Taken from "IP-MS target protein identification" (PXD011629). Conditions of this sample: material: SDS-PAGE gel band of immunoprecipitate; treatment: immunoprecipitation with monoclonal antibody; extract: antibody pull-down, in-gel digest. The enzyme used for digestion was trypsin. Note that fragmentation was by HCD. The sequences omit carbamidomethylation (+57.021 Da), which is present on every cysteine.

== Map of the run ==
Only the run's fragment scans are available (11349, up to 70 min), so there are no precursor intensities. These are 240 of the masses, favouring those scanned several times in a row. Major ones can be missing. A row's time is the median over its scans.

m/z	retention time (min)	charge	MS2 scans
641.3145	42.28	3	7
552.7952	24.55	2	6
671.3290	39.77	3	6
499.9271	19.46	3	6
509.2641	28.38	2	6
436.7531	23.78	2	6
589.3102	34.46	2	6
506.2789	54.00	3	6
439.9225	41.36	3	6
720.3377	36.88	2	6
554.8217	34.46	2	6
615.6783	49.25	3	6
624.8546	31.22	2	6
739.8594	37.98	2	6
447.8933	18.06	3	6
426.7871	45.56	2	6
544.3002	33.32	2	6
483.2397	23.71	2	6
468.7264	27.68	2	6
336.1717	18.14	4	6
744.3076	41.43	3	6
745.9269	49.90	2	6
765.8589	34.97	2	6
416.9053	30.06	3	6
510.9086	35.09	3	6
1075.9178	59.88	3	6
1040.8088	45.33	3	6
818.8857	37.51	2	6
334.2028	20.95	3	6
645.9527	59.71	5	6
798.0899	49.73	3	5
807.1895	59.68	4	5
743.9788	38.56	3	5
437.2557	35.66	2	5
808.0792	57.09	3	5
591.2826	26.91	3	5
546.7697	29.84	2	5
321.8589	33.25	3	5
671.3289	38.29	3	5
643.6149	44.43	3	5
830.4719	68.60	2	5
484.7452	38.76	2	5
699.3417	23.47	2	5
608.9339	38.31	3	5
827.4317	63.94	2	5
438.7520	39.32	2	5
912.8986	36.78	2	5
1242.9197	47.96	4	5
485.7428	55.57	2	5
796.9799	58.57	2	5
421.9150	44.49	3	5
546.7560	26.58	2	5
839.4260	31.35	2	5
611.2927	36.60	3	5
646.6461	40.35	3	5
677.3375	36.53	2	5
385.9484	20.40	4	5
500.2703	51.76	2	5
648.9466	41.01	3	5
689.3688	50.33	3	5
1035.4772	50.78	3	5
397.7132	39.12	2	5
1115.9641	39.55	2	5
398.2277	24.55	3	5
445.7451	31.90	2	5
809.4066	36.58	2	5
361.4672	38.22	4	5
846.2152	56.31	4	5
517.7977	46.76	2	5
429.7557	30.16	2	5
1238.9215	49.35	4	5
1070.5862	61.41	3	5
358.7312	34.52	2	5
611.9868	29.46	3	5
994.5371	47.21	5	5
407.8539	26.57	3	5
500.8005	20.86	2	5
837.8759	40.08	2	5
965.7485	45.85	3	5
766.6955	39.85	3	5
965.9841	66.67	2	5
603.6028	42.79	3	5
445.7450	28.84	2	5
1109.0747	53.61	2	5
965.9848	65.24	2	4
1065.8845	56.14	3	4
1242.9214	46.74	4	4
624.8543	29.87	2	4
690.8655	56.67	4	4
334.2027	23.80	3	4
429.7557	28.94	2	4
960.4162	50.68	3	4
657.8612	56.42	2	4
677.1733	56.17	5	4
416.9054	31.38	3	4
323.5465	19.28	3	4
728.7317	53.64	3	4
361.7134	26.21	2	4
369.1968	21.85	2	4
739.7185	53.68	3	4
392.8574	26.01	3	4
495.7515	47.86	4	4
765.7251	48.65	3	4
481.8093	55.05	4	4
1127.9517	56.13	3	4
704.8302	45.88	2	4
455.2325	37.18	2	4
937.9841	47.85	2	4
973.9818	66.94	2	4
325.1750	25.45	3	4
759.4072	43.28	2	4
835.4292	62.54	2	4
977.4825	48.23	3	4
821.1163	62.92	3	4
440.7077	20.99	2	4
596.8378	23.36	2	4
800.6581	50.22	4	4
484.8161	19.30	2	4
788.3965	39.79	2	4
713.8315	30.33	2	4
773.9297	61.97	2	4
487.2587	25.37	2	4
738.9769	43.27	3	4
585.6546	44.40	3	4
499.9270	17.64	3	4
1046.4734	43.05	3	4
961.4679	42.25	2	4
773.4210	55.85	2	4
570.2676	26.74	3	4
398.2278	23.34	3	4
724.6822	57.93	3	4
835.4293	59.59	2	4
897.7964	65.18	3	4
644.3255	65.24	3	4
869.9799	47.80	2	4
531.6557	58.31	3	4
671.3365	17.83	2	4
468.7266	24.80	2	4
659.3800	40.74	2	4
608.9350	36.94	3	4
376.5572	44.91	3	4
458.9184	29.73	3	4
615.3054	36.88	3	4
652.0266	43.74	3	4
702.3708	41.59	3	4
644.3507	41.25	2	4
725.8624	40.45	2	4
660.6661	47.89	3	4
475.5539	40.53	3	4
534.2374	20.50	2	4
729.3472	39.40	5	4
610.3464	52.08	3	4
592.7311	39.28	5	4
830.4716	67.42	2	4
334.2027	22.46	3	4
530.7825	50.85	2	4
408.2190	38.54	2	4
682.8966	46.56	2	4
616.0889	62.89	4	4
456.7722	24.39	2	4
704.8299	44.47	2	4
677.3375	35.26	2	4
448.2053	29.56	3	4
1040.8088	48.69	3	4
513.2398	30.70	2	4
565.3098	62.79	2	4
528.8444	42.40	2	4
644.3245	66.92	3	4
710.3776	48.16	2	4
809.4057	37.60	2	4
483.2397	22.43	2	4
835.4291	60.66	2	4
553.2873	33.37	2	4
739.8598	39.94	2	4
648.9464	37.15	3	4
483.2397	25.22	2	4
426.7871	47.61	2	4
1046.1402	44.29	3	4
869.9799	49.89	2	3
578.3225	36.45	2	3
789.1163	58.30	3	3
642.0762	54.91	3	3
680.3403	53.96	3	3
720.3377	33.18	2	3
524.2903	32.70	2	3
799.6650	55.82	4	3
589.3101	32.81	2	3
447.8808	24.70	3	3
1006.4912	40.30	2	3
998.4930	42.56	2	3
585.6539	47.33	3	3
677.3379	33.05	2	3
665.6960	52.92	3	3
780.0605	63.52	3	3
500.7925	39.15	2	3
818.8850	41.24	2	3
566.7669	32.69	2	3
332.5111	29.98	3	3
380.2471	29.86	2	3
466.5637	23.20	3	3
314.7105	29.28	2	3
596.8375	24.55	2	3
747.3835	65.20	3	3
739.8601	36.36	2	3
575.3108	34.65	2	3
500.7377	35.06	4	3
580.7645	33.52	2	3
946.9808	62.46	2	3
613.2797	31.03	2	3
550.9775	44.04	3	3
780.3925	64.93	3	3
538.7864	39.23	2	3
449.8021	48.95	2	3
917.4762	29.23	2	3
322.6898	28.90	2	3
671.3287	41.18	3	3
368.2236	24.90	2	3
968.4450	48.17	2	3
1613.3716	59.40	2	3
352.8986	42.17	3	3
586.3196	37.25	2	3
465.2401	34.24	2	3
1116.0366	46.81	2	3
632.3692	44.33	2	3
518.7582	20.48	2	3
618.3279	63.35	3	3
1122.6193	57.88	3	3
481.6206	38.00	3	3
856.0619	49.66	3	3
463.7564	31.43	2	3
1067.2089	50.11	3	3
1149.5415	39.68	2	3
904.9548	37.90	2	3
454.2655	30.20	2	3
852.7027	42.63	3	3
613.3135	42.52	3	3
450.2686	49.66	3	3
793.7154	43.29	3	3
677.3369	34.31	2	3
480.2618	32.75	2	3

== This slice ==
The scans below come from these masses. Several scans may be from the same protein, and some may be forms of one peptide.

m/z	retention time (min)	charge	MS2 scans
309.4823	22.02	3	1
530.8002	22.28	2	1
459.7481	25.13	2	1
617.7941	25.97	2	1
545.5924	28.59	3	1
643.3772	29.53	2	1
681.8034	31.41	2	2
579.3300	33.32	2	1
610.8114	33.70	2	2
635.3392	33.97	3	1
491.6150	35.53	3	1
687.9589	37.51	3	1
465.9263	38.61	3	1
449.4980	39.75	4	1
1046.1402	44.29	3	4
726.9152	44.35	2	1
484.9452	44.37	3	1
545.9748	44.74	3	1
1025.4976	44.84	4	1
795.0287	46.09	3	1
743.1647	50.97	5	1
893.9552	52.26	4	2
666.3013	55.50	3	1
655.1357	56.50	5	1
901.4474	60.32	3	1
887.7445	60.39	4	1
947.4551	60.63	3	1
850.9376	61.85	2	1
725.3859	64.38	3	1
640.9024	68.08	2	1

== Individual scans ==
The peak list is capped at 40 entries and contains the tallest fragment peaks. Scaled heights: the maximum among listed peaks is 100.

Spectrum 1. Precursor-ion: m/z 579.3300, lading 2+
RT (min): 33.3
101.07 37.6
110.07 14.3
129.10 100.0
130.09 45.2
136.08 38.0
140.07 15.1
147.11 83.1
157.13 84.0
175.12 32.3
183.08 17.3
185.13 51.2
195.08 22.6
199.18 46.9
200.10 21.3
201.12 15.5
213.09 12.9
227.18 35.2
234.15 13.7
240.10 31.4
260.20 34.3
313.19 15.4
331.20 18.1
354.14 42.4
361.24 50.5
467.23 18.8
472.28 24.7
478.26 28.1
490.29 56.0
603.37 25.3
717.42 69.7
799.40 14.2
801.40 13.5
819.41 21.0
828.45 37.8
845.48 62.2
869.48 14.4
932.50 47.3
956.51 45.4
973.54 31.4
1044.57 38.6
Assignments:
101.07,immonium Q
129.10,y1-H2O+
130.09,y1-NH3+
147.11,y1+
157.13,a2+
185.13,b2+
200.10,int. AQ
260.20,y2+
313.19,b3+
361.24,y3+
472.28,y4-H2O+
478.26,y8-H2O++
490.29,y4+
603.37,y5+
717.42,y6+
828.45,y7-NH3+
845.48,y7+
956.51,y8-NH3+
973.54,y8+
1044.57,y9+
Suggested sequence: LAQQNLETLK 99%

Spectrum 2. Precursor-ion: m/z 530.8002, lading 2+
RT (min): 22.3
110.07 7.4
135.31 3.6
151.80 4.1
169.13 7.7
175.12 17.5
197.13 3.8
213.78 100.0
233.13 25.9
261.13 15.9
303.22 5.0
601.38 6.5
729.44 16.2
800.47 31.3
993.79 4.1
Assignments:
175.12,y1+
197.13,b2-CH4SO+
233.13,a2+
261.13,b2+
303.22,y2+
601.38,y5+
729.44,y6+
800.47,y7+
Suggested sequence: M(+15.99)LAQQAVKR 99%

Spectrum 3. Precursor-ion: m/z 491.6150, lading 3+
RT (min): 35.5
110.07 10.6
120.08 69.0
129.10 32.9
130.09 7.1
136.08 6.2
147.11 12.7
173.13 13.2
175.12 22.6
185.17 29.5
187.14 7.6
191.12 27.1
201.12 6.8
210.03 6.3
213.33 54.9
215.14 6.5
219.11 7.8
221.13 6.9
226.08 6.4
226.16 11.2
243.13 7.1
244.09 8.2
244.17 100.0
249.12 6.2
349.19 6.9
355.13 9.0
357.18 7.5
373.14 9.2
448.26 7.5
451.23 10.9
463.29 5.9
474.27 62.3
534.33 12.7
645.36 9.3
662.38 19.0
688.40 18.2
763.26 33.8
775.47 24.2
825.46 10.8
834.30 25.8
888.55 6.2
Assignments:
129.10,y1-H2O+
130.09,y1-NH3+
147.11,y1+
185.17,a2+
463.29,y4+
534.33,y5+
645.36,y6-NH3+
662.38,y6+
775.47,y7+
888.55,y8+
Suggested sequence: VIENELIQASTKK 99%

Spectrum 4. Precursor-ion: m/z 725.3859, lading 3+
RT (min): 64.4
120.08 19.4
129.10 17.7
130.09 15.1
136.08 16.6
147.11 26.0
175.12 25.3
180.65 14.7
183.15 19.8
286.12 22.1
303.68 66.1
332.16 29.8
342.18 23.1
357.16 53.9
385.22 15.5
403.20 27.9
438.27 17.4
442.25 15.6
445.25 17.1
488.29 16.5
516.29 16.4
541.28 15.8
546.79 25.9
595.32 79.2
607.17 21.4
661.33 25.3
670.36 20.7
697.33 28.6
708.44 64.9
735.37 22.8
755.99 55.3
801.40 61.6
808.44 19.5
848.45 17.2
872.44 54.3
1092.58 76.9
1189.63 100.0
Assignments:
120.08,immonium F
129.10,y1-H2O+
130.09,y1-NH3+
147.11,y1+
286.12,int. PGM
332.16,int. LM(+15.99)A
342.18,int. PPF
357.16,int. APGM
403.20,int. LM(+15.99)AA
445.25,b4+
488.29,a5+
516.29,b5+
546.79,y9++
595.32,y10++
670.36,b7+
735.37,y6+
801.40,b8+
808.44,b9-CH4SO+
848.45,y7+
872.44,b9+
1092.58,y9+
1189.63,y10+
Suggested sequence: ILM(+15.99)AAPGMAIPPFIMNTLEK 99%

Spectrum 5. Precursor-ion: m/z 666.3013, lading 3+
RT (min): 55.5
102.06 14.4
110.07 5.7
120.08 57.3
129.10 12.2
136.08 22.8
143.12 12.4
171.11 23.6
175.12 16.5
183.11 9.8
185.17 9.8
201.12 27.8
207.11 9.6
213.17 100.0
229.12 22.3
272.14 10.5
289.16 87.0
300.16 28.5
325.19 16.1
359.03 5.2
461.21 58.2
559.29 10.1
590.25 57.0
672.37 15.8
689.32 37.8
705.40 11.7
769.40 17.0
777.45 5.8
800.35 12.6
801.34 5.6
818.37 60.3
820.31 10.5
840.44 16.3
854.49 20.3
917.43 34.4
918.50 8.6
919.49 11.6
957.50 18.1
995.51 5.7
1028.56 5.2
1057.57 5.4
Assignments:
102.06,immonium E
120.08,immonium F
136.08,immonium Y
175.12,y1+
201.12,int. VE-CO
207.11,a2+
229.12,int. VE
272.14,y2-NH3+
289.16,y2+
461.21,y4+
590.25,y5+
689.32,y6+
800.35,y7-H2O+
801.34,y7-NH3+
818.37,y7+
820.31,b7+
917.43,y8+
Suggested sequence: FSSGYYDFLVEVEGDNR 99%
Probably co-isolated: IPNIYAIGDVVAGPM(+15.99)LAHK/3 at m/z 665.70, with b3+ 325.19, b6+ 672.37, y7+ 769.40, y8+ 840.44, b9+ 957.50

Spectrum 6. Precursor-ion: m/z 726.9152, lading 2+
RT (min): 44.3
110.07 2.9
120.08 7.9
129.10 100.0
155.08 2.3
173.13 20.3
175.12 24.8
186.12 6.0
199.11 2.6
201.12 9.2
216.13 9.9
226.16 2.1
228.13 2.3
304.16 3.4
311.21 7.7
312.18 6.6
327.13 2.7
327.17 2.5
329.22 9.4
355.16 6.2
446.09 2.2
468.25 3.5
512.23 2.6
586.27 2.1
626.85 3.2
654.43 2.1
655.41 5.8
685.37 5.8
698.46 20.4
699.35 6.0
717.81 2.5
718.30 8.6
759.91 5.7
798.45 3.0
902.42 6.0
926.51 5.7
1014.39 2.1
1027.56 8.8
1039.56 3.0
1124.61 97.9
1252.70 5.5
Assignments:
120.08,immonium F
173.13,a2+
175.12,y1+
199.11,int. PT
201.12,b2+
226.16,int. KP
311.21,b3-H2O+
327.17,int. PTQ
329.22,b3+
626.85,y10++
685.37,y5+
798.45,y6+
926.51,y7+
1027.56,y8+
1124.61,y9+
1252.70,y10+
Suggested sequence: SLKPTQLTFYVR 99%

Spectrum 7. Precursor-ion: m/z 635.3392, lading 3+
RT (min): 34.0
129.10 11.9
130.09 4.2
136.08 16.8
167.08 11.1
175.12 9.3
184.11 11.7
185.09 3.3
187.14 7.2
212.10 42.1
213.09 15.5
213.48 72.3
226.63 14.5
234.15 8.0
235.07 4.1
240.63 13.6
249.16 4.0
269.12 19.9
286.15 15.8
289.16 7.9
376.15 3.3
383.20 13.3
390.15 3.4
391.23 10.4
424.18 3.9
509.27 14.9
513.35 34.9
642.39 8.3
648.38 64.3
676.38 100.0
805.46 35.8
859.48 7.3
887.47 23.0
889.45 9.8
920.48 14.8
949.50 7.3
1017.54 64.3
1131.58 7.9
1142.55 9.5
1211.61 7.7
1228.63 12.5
Assignments:
129.10,y1-H2O+
130.09,y1-NH3+
136.08,immonium Y
184.11,int. PN-CO
185.09,int. PD-CO
212.10,int. PN
213.09,int. PD
240.63,b4++
269.12,b2-NH3+
286.15,b2+
289.16,b5++
376.15,int. PDY
383.20,b3+
391.23,int. PPPV
424.18,int. PNPD
509.27,y8++
513.35,y4+
642.39,y5+
648.38,a6+
676.38,b6+
805.46,y6+
859.48,a8+
887.47,b8+
920.48,y7+
1017.54,y8+
1131.58,y9+
1211.61,y10-NH3+
1228.63,y10+
Suggested sequence: ERPPPVPNPDYEPIRK 99%

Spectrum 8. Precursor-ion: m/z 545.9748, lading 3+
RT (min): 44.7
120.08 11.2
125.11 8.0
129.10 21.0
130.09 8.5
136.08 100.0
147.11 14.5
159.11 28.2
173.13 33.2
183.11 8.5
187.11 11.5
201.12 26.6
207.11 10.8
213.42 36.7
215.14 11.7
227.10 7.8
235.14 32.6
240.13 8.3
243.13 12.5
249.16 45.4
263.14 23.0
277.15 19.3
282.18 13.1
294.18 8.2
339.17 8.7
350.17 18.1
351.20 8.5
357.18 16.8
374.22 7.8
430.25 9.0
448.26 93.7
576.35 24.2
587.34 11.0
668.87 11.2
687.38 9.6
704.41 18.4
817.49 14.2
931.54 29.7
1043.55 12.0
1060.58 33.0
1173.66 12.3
Assignments:
120.08,immonium F
129.10,y1-H2O+
130.09,y1-NH3+
136.08,immonium Y
147.11,y1+
159.11,int. SV-CO
173.13,a2+
183.11,b2-H2O+
187.11,int. SV
201.12,b2+
215.14,int. LE-CO
235.14,int. VY-CO
243.13,int. LE
263.14,int. VY
277.15,y2-NH3+
282.18,b3-H2O+
294.18,y2+
339.17,int. LEN-H2O
350.17,int. SVY
351.20,y3+
357.18,int. LEN
430.25,y4-H2O+
448.26,y4+
587.34,y10++
668.87,y11++
704.41,y6+
817.49,y7+
931.54,y8+
1173.66,y10+
Suggested sequence: LSVYLENLQKPGFK 99%

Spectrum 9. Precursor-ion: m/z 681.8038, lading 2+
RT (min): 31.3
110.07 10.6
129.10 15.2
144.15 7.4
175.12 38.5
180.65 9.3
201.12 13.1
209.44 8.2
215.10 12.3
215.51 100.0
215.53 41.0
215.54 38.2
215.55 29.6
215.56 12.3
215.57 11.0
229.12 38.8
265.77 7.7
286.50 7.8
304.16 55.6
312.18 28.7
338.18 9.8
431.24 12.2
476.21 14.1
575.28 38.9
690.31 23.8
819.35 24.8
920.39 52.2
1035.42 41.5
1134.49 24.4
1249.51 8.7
Assignments:
175.12,y1+
201.12,a2+
215.10,int. DV
229.12,b2+
304.16,y2+
476.21,y4+
575.28,y5+
690.31,y6+
819.35,y7+
920.39,y8+
1035.42,y9+
1134.49,y10+
1249.51,y11+
Suggested sequence: IDVDTEDVGDER 99%

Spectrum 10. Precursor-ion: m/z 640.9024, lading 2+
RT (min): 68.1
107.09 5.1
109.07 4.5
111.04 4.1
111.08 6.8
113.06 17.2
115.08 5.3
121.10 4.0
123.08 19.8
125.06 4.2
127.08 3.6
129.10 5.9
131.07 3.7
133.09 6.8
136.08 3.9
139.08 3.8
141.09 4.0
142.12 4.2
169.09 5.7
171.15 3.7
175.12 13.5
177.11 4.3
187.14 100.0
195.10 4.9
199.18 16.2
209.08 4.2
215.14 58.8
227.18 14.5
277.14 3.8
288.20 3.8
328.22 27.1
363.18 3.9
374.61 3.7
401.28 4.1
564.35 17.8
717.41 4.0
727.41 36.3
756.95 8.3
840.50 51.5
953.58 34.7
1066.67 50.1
Assignments:
136.08,immonium Y
175.12,y1+
187.14,a2+
199.18,int. IL-CO
215.14,b2+
227.18,int. IL
288.20,y2+
328.22,b3+
401.28,y3+
564.35,y4+
727.41,y5+
840.50,y6+
953.58,y7+
1066.67,y8+
Suggested sequence: TILLLYYLLR 99%

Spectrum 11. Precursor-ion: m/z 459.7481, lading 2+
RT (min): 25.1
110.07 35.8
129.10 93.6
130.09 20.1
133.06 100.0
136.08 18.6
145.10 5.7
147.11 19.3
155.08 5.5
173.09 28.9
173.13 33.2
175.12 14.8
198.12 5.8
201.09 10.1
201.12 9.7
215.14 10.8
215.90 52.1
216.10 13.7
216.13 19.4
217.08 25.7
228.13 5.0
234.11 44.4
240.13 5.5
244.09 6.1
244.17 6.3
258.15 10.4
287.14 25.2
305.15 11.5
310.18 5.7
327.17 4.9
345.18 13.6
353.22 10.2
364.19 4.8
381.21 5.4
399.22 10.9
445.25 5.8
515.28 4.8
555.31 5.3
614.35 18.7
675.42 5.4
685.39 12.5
Assignments:
133.06,y1+
145.10,int. AT-CO
155.08,int. AT-H2O
173.09,int. AT
198.12,b2-H2O+
216.10,y2-H2O+
216.13,b2+
217.08,y2-NH3+
228.13,int. GVA
234.11,y2+
258.15,b5++
287.14,y3-H2O+
305.15,y3+
327.17,b3-H2O+
345.18,b3+
399.22,int. ELGV
515.28,b5+
614.35,b6+
685.39,b7+
Suggested sequence: SKELGVATN 99%

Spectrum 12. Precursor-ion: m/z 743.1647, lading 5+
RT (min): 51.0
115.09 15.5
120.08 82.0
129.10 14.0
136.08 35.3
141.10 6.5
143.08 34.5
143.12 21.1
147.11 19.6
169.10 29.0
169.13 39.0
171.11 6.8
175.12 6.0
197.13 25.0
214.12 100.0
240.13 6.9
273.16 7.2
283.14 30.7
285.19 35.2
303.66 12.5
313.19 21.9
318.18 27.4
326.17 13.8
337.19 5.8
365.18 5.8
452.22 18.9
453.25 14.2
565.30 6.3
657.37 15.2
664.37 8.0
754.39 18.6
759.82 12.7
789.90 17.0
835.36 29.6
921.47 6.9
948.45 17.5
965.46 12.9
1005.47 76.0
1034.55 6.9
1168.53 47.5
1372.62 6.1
Assignments:
115.09,a2+
120.08,immonium F
129.10,y1-H2O+
143.08,b2+
147.11,y1+
214.12,b3+
285.19,a4+
313.19,b4+
326.17,int. PVE
365.18,y3+
452.22,y4+
565.30,y5+
664.37,y6+
754.39,y13++
789.90,y14++
921.47,y8+
1034.55,y9+
Suggested sequence: AAAVPVEFQEHHLSEVQNM(+15.99)ASEEKLEQVLSSMK 90%

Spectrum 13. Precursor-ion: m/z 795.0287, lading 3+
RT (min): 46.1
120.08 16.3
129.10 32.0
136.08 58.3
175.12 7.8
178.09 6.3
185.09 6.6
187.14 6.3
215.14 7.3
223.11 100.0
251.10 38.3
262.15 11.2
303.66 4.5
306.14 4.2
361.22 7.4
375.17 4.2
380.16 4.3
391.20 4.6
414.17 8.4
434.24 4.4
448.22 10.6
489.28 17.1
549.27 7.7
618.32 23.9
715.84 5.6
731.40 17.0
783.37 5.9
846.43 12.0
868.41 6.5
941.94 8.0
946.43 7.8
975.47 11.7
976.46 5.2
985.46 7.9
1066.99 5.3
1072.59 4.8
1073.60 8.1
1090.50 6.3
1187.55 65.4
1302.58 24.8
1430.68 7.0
Assignments:
120.08,immonium F
136.08,immonium Y
175.12,y1+
223.11,a2+
251.10,b2+
262.15,y2+
306.14,int. FTG
361.22,y3+
391.20,int. FKD
414.17,b3+
434.24,int. TGFK
448.22,int. GFKD
489.28,y4+
618.32,y5+
715.84,y12++
731.40,y6+
846.43,y7+
868.41,y15++
941.94,y16++
975.47,y8+
985.46,y17++
1066.99,y18++
1090.50,y9+
1187.55,y10+
1302.58,y11+
1430.68,y12+
Suggested sequence: SYYSFTGFKDPDEDLEQVSR 99%

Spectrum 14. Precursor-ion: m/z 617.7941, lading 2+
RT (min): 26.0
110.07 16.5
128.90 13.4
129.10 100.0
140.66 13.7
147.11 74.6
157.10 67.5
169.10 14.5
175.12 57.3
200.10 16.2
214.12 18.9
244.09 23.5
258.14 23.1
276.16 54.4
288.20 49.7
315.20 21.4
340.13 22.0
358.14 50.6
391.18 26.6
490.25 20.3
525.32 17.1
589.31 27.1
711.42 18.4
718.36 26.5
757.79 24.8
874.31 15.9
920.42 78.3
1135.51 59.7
Assignments:
129.10,a2+
147.11,y1+
157.10,b2+
214.12,b3+
258.14,y2-H2O+
276.16,y2+
391.18,y3+
490.25,y4+
718.36,y6+
920.42,y8+
1135.51,y11+
Suggested sequence: VGGTSDVEVN(+0.98)EK 99%

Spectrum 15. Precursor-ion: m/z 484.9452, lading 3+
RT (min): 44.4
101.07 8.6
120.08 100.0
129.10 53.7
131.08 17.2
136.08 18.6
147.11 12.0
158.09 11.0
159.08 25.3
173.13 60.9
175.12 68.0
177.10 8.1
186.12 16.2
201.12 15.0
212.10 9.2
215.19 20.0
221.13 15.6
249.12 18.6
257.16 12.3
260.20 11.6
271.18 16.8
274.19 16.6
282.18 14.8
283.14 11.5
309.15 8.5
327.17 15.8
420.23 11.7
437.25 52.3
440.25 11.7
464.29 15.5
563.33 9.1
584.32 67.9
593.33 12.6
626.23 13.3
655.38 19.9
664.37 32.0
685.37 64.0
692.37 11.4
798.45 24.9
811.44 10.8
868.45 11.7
The same neutral mass as scan 6, in a different charge state and at about the same time. Shared peaks include scan 6's b2+, y1+, y5+ and y6+.
Assignments:
101.07,immonium Q
120.08,immonium F
136.08,immonium Y
158.09,y1-NH3+
173.13,a2+
175.12,y1+
201.12,b2+
221.13,int. TF-CO
249.12,int. TF
257.16,y2-NH3+
274.19,y2+
309.15,int. PTQ-H2O
327.17,int. PTQ
420.23,y3-NH3+
437.25,y3+
440.25,int. PTQL
584.32,y4+
655.38,b6+
685.37,y5+
798.45,y6+
Suggested sequence: SLKPTQLTFYVR 99%

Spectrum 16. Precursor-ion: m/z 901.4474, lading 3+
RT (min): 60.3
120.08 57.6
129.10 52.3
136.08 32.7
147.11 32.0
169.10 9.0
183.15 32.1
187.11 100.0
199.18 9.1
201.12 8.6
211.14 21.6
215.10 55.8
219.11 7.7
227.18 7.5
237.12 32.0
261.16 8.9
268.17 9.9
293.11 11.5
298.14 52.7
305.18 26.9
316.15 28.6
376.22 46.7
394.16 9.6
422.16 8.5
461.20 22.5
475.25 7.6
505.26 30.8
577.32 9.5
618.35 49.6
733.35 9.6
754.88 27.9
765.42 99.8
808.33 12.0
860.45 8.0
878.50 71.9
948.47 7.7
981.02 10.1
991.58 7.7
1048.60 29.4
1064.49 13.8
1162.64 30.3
Assignments:
120.08,immonium F
129.10,y1-H2O+
136.08,immonium Y
147.11,y1+
187.11,a2+
199.18,int. LL-CO
201.12,y2-NH3+
215.10,b2+
219.11,int. FA
227.18,int. LL
261.16,int. LF
293.11,int. YE
298.14,b3-H2O+
305.18,y3+
316.15,b3+
376.22,y4+
394.16,int. TYE
422.16,int. YEE
461.20,b4-H2O+
505.26,y5+
618.35,y6+
765.42,y7+
808.33,b7+
878.50,y8+
991.58,y9+
1048.60,y10+
1064.49,b9+
1162.64,y11+
Suggested sequence: DVTYEEAKQFAEENGLLFLEASAK 99%

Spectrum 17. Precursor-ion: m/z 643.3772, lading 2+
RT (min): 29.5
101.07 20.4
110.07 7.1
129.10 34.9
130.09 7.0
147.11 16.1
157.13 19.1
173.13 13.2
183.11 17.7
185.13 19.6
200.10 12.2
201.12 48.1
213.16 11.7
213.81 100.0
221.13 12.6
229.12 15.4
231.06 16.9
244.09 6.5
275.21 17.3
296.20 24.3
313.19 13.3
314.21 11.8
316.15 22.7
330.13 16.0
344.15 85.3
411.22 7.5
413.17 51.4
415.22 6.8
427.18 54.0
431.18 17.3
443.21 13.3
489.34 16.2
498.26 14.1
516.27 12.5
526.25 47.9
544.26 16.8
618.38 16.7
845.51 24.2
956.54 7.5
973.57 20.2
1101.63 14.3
Against scan 1, the neutral mass is about 128.09 Da heavier. Recurring here: scan 1's b2+, b3+ and y1+. Shifted by that mass: scan 1's y3+ to 489.34 (y4+ here), y4+ to 618.38 (y5+ here), y6+ to 845.51 (y7+ here), y7+ to 973.57 (y8+ here), y8+ to 1101.63 (y9+ here).
Assignments:
101.07,immonium Q
129.10,y1-H2O+
130.09,y1-NH3+
147.11,y1+
157.13,a2+
185.13,b2+
275.21,y2+
313.19,b3+
489.34,y4+
618.38,y5+
845.51,y7+
956.54,y8-NH3+
973.57,y8+
1101.63,y9+
Suggested sequence: LAQQNLETLKK 99%

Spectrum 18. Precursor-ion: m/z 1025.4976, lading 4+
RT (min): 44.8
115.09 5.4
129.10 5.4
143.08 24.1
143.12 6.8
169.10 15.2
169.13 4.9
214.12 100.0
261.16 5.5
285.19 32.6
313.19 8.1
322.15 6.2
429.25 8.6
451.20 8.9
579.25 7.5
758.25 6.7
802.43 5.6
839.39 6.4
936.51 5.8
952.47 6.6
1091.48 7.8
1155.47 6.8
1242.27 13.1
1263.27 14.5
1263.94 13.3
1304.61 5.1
Against scan 12, this peptide measures about 387.17 Da heavier. Recurring here: that scan's b2+, b3+ and b4+. Shifted by that mass: scan 12's y4+ to 839.39 (y7+ here), y5+ to 952.47 (y8+ here).
Assignments:
115.09,a2+
129.10,y1-H2O+
143.08,b2+
214.12,b3+
261.16,y2+
285.19,a4+
313.19,b4+
839.39,y7+
952.47,y8+
Suggested sequence: AAAVPVEFQEHHLSEVQNM(+15.99)ASEEKLEQVLSSM(+15.99)KENK 60%; alternatively anything else 40%

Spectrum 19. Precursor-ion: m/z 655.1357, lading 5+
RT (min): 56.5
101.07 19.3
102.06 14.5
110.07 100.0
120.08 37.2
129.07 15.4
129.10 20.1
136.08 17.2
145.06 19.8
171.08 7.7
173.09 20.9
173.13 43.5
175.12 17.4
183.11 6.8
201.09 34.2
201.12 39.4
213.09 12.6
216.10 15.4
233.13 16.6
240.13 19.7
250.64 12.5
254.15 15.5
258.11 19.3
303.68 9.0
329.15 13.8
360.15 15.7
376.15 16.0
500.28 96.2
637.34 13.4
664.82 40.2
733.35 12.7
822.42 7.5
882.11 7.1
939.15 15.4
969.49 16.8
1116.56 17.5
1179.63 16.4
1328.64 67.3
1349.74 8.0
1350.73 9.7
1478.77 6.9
Assignments:
101.07,immonium Q
102.06,immonium E
110.07,immonium H
120.08,immonium F
129.07,int. GA
136.08,immonium Y
145.06,int. SG
173.09,int. AE-CO
173.13,a2+
175.12,y1+
183.11,b2-H2O+
201.09,int. AE
201.12,b2+
213.09,int. PD
216.10,int. SGA
240.13,b3-H2O+
250.64,y4++
258.11,int. GAE
329.15,int. GAEA
360.15,int. PDF
500.28,y4+
637.34,y5+
664.82,y11++
733.35,y12++
822.42,y7+
882.11,y22+++
969.49,y8+
1116.56,y9+
1328.64,y11+
Suggested sequence: LSGAEAVNALRPFYFAVHPDFFGQHPVER 90%

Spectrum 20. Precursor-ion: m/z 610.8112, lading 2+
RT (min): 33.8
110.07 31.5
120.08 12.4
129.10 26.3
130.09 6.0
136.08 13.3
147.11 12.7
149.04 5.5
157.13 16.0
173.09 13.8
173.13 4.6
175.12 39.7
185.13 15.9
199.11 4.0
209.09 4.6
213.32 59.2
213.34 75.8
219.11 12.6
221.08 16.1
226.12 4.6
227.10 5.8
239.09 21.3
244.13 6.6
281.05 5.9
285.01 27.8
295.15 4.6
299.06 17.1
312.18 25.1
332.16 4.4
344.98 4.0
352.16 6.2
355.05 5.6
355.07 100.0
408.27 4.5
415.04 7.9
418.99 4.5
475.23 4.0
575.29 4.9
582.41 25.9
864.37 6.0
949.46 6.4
Assignments: no assignments
Suggested sequence: unknown

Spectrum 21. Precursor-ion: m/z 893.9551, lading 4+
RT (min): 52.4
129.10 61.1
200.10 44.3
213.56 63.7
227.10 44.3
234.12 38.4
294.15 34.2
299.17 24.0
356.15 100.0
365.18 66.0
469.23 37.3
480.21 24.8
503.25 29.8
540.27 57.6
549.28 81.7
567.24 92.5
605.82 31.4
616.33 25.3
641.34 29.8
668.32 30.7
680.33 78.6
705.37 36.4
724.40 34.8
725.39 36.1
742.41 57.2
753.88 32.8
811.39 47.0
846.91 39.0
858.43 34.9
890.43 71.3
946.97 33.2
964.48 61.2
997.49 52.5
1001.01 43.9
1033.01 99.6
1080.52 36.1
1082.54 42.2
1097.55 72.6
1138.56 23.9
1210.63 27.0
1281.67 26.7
Assignments:
129.10,y1-H2O+
200.10,int. AQ
227.10,int. PE
294.15,y2+
299.17,int. AQV
356.15,int. PEE
365.18,y3+
469.23,int. PEEI
480.21,y4+
503.25,y5-CH4SO+
540.27,b10-H2O++
549.28,b10++
567.24,y5+
605.82,b11++
616.33,y6-CH4SO+
641.34,b12++
668.32,int. PEEIAQ
680.33,y6+
705.37,b13++
724.40,b7-H2O+
725.39,b7-NH3+
742.41,b7+
753.88,y14++
811.39,y15++
846.91,y16++
858.43,y17-CH4SO++
890.43,y17++
946.97,y18++
964.48,y9+
997.49,y19++
1001.01,y20-CH4SO++
1033.01,y20++
1080.52,b10-NH3+
1082.54,y21++
1097.55,b10+
1210.63,b11+
1281.67,b12+
Suggested sequence: QSKPVTTPEEIAQVATISAN(+0.98)GDKEIGNIISDAM(+15.99)K 98%

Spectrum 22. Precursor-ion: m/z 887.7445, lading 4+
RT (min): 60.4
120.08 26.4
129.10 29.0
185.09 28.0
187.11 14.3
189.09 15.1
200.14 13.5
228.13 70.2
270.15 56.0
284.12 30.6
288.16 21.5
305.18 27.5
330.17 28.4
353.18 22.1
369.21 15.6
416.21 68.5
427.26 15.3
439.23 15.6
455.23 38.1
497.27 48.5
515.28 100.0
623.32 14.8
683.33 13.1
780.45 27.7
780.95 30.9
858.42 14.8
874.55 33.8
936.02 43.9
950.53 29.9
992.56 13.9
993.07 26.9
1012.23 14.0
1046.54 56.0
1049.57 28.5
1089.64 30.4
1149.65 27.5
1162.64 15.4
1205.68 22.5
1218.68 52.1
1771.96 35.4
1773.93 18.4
Assignments:
120.08,immonium F
129.10,y1-H2O+
185.09,int. PS
187.11,int. SV
189.09,b2+
200.14,y3-NH3++
228.13,int. VQ
270.15,b3-H2O+
288.16,b3+
353.18,int. PSPA
369.21,int. GTPL
416.21,b4+
427.26,int. IEAL
439.23,int. PANGV
455.23,int. PDGGK
497.27,b5-H2O+
515.28,b5+
780.45,y15++
780.95,y15++ isotope
874.55,y7+
936.02,y18++
992.56,y19++
993.07,y19++ isotope
1089.64,y10+
1205.68,y23++
1218.68,y11+
1771.96,y17+
Suggested sequence: TSVQVPSPANGVIEALLVPDGGKVEGGTPLFTLRK picked at isotope +1 90%

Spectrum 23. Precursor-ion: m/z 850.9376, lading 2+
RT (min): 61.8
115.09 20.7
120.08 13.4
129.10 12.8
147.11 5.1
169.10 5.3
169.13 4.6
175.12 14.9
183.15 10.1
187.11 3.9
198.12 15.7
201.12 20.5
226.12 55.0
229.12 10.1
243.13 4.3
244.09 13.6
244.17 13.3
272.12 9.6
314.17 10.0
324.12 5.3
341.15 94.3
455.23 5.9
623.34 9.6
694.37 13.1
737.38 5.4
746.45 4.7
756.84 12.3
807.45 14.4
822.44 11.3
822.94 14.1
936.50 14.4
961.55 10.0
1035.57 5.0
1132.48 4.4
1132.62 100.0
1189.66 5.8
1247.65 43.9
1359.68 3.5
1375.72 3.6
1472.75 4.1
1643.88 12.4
Assignments:
120.08,immonium F
175.12,y1+
198.12,int. PQ-CO
201.12,a2+
226.12,int. PQ
229.12,b2+
243.13,int. EL
244.09,int. QD
314.17,int. ELA
341.15,int. PQD
623.34,y5+
694.37,y6+
807.45,y7+
936.50,y8+
1035.57,y9+
1132.62,y10+
1247.65,y11+
1375.72,y12+
1472.75,y13+
Suggested sequence: DLPQDPVELAMFGLR 99%

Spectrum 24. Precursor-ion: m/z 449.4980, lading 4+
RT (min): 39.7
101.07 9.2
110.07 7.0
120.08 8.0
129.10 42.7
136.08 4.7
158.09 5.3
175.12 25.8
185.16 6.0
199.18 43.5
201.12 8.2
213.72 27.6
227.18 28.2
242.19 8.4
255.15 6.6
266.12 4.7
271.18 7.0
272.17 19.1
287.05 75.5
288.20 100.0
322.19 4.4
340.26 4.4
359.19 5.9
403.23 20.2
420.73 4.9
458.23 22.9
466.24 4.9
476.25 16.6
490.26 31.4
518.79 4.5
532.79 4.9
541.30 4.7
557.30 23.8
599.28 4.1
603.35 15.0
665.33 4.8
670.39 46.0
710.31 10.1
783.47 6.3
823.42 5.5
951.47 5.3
Assignments:
101.07,immonium Q
110.07,immonium H
158.09,y1-NH3+
175.12,y1+
242.19,b2+
271.18,y2-NH3+
288.20,y2+
403.23,y3+
466.24,int. LSHQ
476.25,b8++
490.26,y4+
532.79,b9++
603.35,y5+
Suggested sequence: LKDELSHQLQLSDIR 98%

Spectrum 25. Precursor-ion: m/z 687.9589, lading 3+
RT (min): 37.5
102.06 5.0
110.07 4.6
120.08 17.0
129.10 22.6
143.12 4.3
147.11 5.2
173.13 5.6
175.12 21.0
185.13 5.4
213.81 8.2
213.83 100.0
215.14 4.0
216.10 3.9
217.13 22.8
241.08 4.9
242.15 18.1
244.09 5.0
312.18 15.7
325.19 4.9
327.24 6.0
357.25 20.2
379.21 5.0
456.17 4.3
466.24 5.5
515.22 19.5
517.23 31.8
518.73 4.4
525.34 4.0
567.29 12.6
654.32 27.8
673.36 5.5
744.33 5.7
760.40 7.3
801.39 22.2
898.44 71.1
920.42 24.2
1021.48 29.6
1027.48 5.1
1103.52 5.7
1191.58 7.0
Assignments:
102.06,a1+
120.08,immonium F
175.12,y1+
379.21,y3+
456.17,b4-H2O+
466.24,y4+
567.29,y5+
654.32,y6+
801.39,y7+
898.44,y8+
1027.48,y9+
Suggested sequence: ETDQSSSDGQEPFSTSGFR 90%

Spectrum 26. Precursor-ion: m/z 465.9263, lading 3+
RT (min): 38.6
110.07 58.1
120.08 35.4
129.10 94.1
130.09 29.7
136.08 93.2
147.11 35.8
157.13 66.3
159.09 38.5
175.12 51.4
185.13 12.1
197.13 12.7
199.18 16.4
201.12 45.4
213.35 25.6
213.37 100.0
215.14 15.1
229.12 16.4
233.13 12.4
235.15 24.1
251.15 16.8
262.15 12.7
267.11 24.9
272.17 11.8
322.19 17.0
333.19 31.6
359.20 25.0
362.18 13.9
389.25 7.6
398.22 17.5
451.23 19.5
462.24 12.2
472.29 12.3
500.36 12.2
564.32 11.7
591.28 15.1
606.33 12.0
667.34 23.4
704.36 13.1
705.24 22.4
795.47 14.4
Assignments:
110.07,immonium H
129.10,y1-H2O+
130.09,y1-NH3+
147.11,y1+
157.13,a2+
159.09,immonium W
185.13,b2+
322.19,b3+
333.19,y2+
451.23,b4+
462.24,y3+
564.32,b5+
591.28,y4+
606.33,y9++
704.36,y5+
Suggested sequence: ALHELKLEEWK 99%

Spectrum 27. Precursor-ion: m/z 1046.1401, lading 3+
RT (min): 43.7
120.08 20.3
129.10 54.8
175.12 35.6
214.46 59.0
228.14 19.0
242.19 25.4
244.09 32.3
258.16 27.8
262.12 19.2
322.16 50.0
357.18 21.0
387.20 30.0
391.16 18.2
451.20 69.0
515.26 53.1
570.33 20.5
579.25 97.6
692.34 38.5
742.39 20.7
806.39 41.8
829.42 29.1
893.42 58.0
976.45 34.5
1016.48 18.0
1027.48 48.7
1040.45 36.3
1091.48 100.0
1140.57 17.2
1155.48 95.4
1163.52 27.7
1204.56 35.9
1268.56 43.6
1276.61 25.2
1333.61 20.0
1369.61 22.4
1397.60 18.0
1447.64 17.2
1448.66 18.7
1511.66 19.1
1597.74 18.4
Assignments: no assignments
Suggested sequence: none found

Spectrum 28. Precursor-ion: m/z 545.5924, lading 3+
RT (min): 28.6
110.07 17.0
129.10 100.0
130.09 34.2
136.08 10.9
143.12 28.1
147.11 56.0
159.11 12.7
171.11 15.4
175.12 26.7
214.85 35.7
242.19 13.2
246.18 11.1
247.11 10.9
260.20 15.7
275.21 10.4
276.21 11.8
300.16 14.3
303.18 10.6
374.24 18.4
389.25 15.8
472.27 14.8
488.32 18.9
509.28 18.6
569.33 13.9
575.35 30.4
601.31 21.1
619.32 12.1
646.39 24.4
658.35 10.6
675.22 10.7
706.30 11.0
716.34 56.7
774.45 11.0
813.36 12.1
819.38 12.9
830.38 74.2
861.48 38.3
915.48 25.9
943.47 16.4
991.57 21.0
Assignments:
110.07,immonium H
175.12,y1+
389.25,y3+
488.32,y4+
575.35,y5+
646.39,y6+
675.22,b5+
774.45,y7+
861.48,y8+
Suggested sequence: M(+15.99)M(+15.99)ENHVSQASVTIR 99%

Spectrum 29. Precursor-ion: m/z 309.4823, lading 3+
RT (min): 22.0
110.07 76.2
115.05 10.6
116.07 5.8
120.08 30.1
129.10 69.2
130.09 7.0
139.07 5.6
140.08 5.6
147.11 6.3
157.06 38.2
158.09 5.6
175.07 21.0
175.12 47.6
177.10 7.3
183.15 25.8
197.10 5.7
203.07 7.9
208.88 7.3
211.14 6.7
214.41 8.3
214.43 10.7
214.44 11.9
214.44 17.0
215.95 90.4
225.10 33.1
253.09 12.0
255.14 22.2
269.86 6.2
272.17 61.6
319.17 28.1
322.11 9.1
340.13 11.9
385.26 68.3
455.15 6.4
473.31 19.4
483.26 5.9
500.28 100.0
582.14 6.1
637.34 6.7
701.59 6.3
Assignments:
110.07,immonium H
158.09,y1-NH3+
175.07,a2+
175.12,y1+
183.15,int. IP-CO
197.10,int. SH-CO
203.07,b2+
211.14,int. IP
225.10,int. SH
253.09,int. HD
255.14,y2-NH3+
272.17,y2+
319.17,y5++
322.11,int. DSH-H2O
340.13,int. DSH
385.26,y3+
455.15,int. DSHD
483.26,y4-NH3+
500.28,y4+
637.34,y5+
Suggested sequence: SDSHDIPR 99%

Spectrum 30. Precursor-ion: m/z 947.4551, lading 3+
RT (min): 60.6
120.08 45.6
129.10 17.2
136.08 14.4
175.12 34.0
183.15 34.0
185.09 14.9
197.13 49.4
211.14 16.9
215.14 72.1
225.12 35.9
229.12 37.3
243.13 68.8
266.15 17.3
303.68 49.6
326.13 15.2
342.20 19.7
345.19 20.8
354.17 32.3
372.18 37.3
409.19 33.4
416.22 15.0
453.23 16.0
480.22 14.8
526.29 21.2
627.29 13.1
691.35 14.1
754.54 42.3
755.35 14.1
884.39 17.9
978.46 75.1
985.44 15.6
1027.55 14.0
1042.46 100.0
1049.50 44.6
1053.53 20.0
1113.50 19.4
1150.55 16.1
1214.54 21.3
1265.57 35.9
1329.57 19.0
Assignments:
120.08,immonium F
175.12,y1+
185.09,int. SP
215.14,a2+
225.12,b2-H2O+
229.12,int. EV
243.13,b2+
342.20,int. IEV
345.19,y3-CH4SO+
354.17,b3-H2O+
372.18,b3+
409.19,y3+
416.22,y4-CH4SO+
453.23,b4-H2O+
480.22,y4+
526.29,int. PSVLE
627.29,y5+
691.35,y6-CH4SO+
755.35,y6+
884.39,y7+
978.46,y9-CH4SO+
985.44,y8+
1042.46,y9+
1049.50,y10-CH4SO+
1113.50,y10+
1150.55,y11-CH4SO+
1214.54,y11+
1265.57,y12-CH4SO+
1329.57,y12+
Suggested sequence: EIEVDSSPSVLEILDTAGTEQFASM(+15.99)R 99%

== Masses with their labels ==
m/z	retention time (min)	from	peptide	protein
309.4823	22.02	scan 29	SDSHDIPR	COX15
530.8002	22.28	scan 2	M(+15.99)LAQQAVKR	RPN2
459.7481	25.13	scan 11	SKELGVATN	MTHFD2
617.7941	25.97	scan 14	VGGTSDVEVN(+0.98)EK	HSPD1
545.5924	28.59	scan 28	M(+15.99)M(+15.99)ENHVSQASVTIR	VWA8
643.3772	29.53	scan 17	LAQQNLETLKK	TCAIM
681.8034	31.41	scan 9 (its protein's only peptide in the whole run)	IDVDTEDVGDER	TDRKH (rests on one peptide)
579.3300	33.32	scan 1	LAQQNLETLK	TCAIM
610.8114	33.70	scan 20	unknown	-
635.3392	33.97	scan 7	ERPPPVPNPDYEPIRK	CD3E
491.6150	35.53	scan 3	VIENELIQASTKK	TCAIM
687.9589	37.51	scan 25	ETDQSSSDGQEPFSTSGFR	TCAIM
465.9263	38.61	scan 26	ALHELKLEEWK	TIMMDC1
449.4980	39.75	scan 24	LKDELSHQLQLSDIR	TCAIM
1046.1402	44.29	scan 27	unknown	-
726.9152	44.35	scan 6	SLKPTQLTFYVR	TCAIM
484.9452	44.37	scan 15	SLKPTQLTFYVR	TCAIM
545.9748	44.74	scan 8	LSVYLENLQKPGFK	TCAIM
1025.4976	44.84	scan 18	AAAVPVEFQEHHLSEVQNM(+15.99)ASEEKLEQVLSSM(+15.99)KENK (uncertain)	IDH3B, if the peptide is right
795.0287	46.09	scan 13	SYYSFTGFKDPDEDLEQVSR	TCAIM
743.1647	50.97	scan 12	AAAVPVEFQEHHLSEVQNM(+15.99)ASEEKLEQVLSSMK	IDH3B
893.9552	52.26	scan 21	QSKPVTTPEEIAQVATISAN(+0.98)GDKEIGNIISDAM(+15.99)K	HSPD1
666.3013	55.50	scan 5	FSSGYYDFLVEVEGDNR	RPN2
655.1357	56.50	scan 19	LSGAEAVNALRPFYFAVHPDFFGQHPVER	TCAIM
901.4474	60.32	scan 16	DVTYEEAKQFAEENGLLFLEASAK	RAB14
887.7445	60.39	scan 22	TSVQVPSPANGVIEALLVPDGGKVEGGTPLFTLRK picked at isotope +1	-
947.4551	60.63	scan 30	EIEVDSSPSVLEILDTAGTEQFASM(+15.99)R	RAP2B (or a close relative)
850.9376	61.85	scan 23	DLPQDPVELAMFGLR	ECSIT
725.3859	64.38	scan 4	ILM(+15.99)AAPGMAIPPFIMNTLEK	SFXN1
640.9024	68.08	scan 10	TILLLYYLLR	PEX16

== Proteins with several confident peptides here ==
- Scans 1, 3, 6, 8, 13, 15, 17, 19, 24 and 25: 9 peptides of T-cell activation inhibitor, mitochondrial (TCAIM, Q8N3R3, Homo sapiens). These scans cover residues 27-55, 65-109, 166-185, 218-232, 252-262 and 420-432 of its 496 residues.
- Scans 2 and 5: 2 peptides of Dolichyl-diphosphooligosaccharide--protein glycosyltransferase subunit 2 (RPN2, P04844, Homo sapiens). These scans cover residues 341-357 and 620-628 of its 631 residues.
- Scans 14 and 21: 2 peptides of 60 kDa heat shock protein, mitochondrial (HSPD1, P10809, Homo sapiens). These scans cover residues 158-191 and 406-417 of its 573 residues.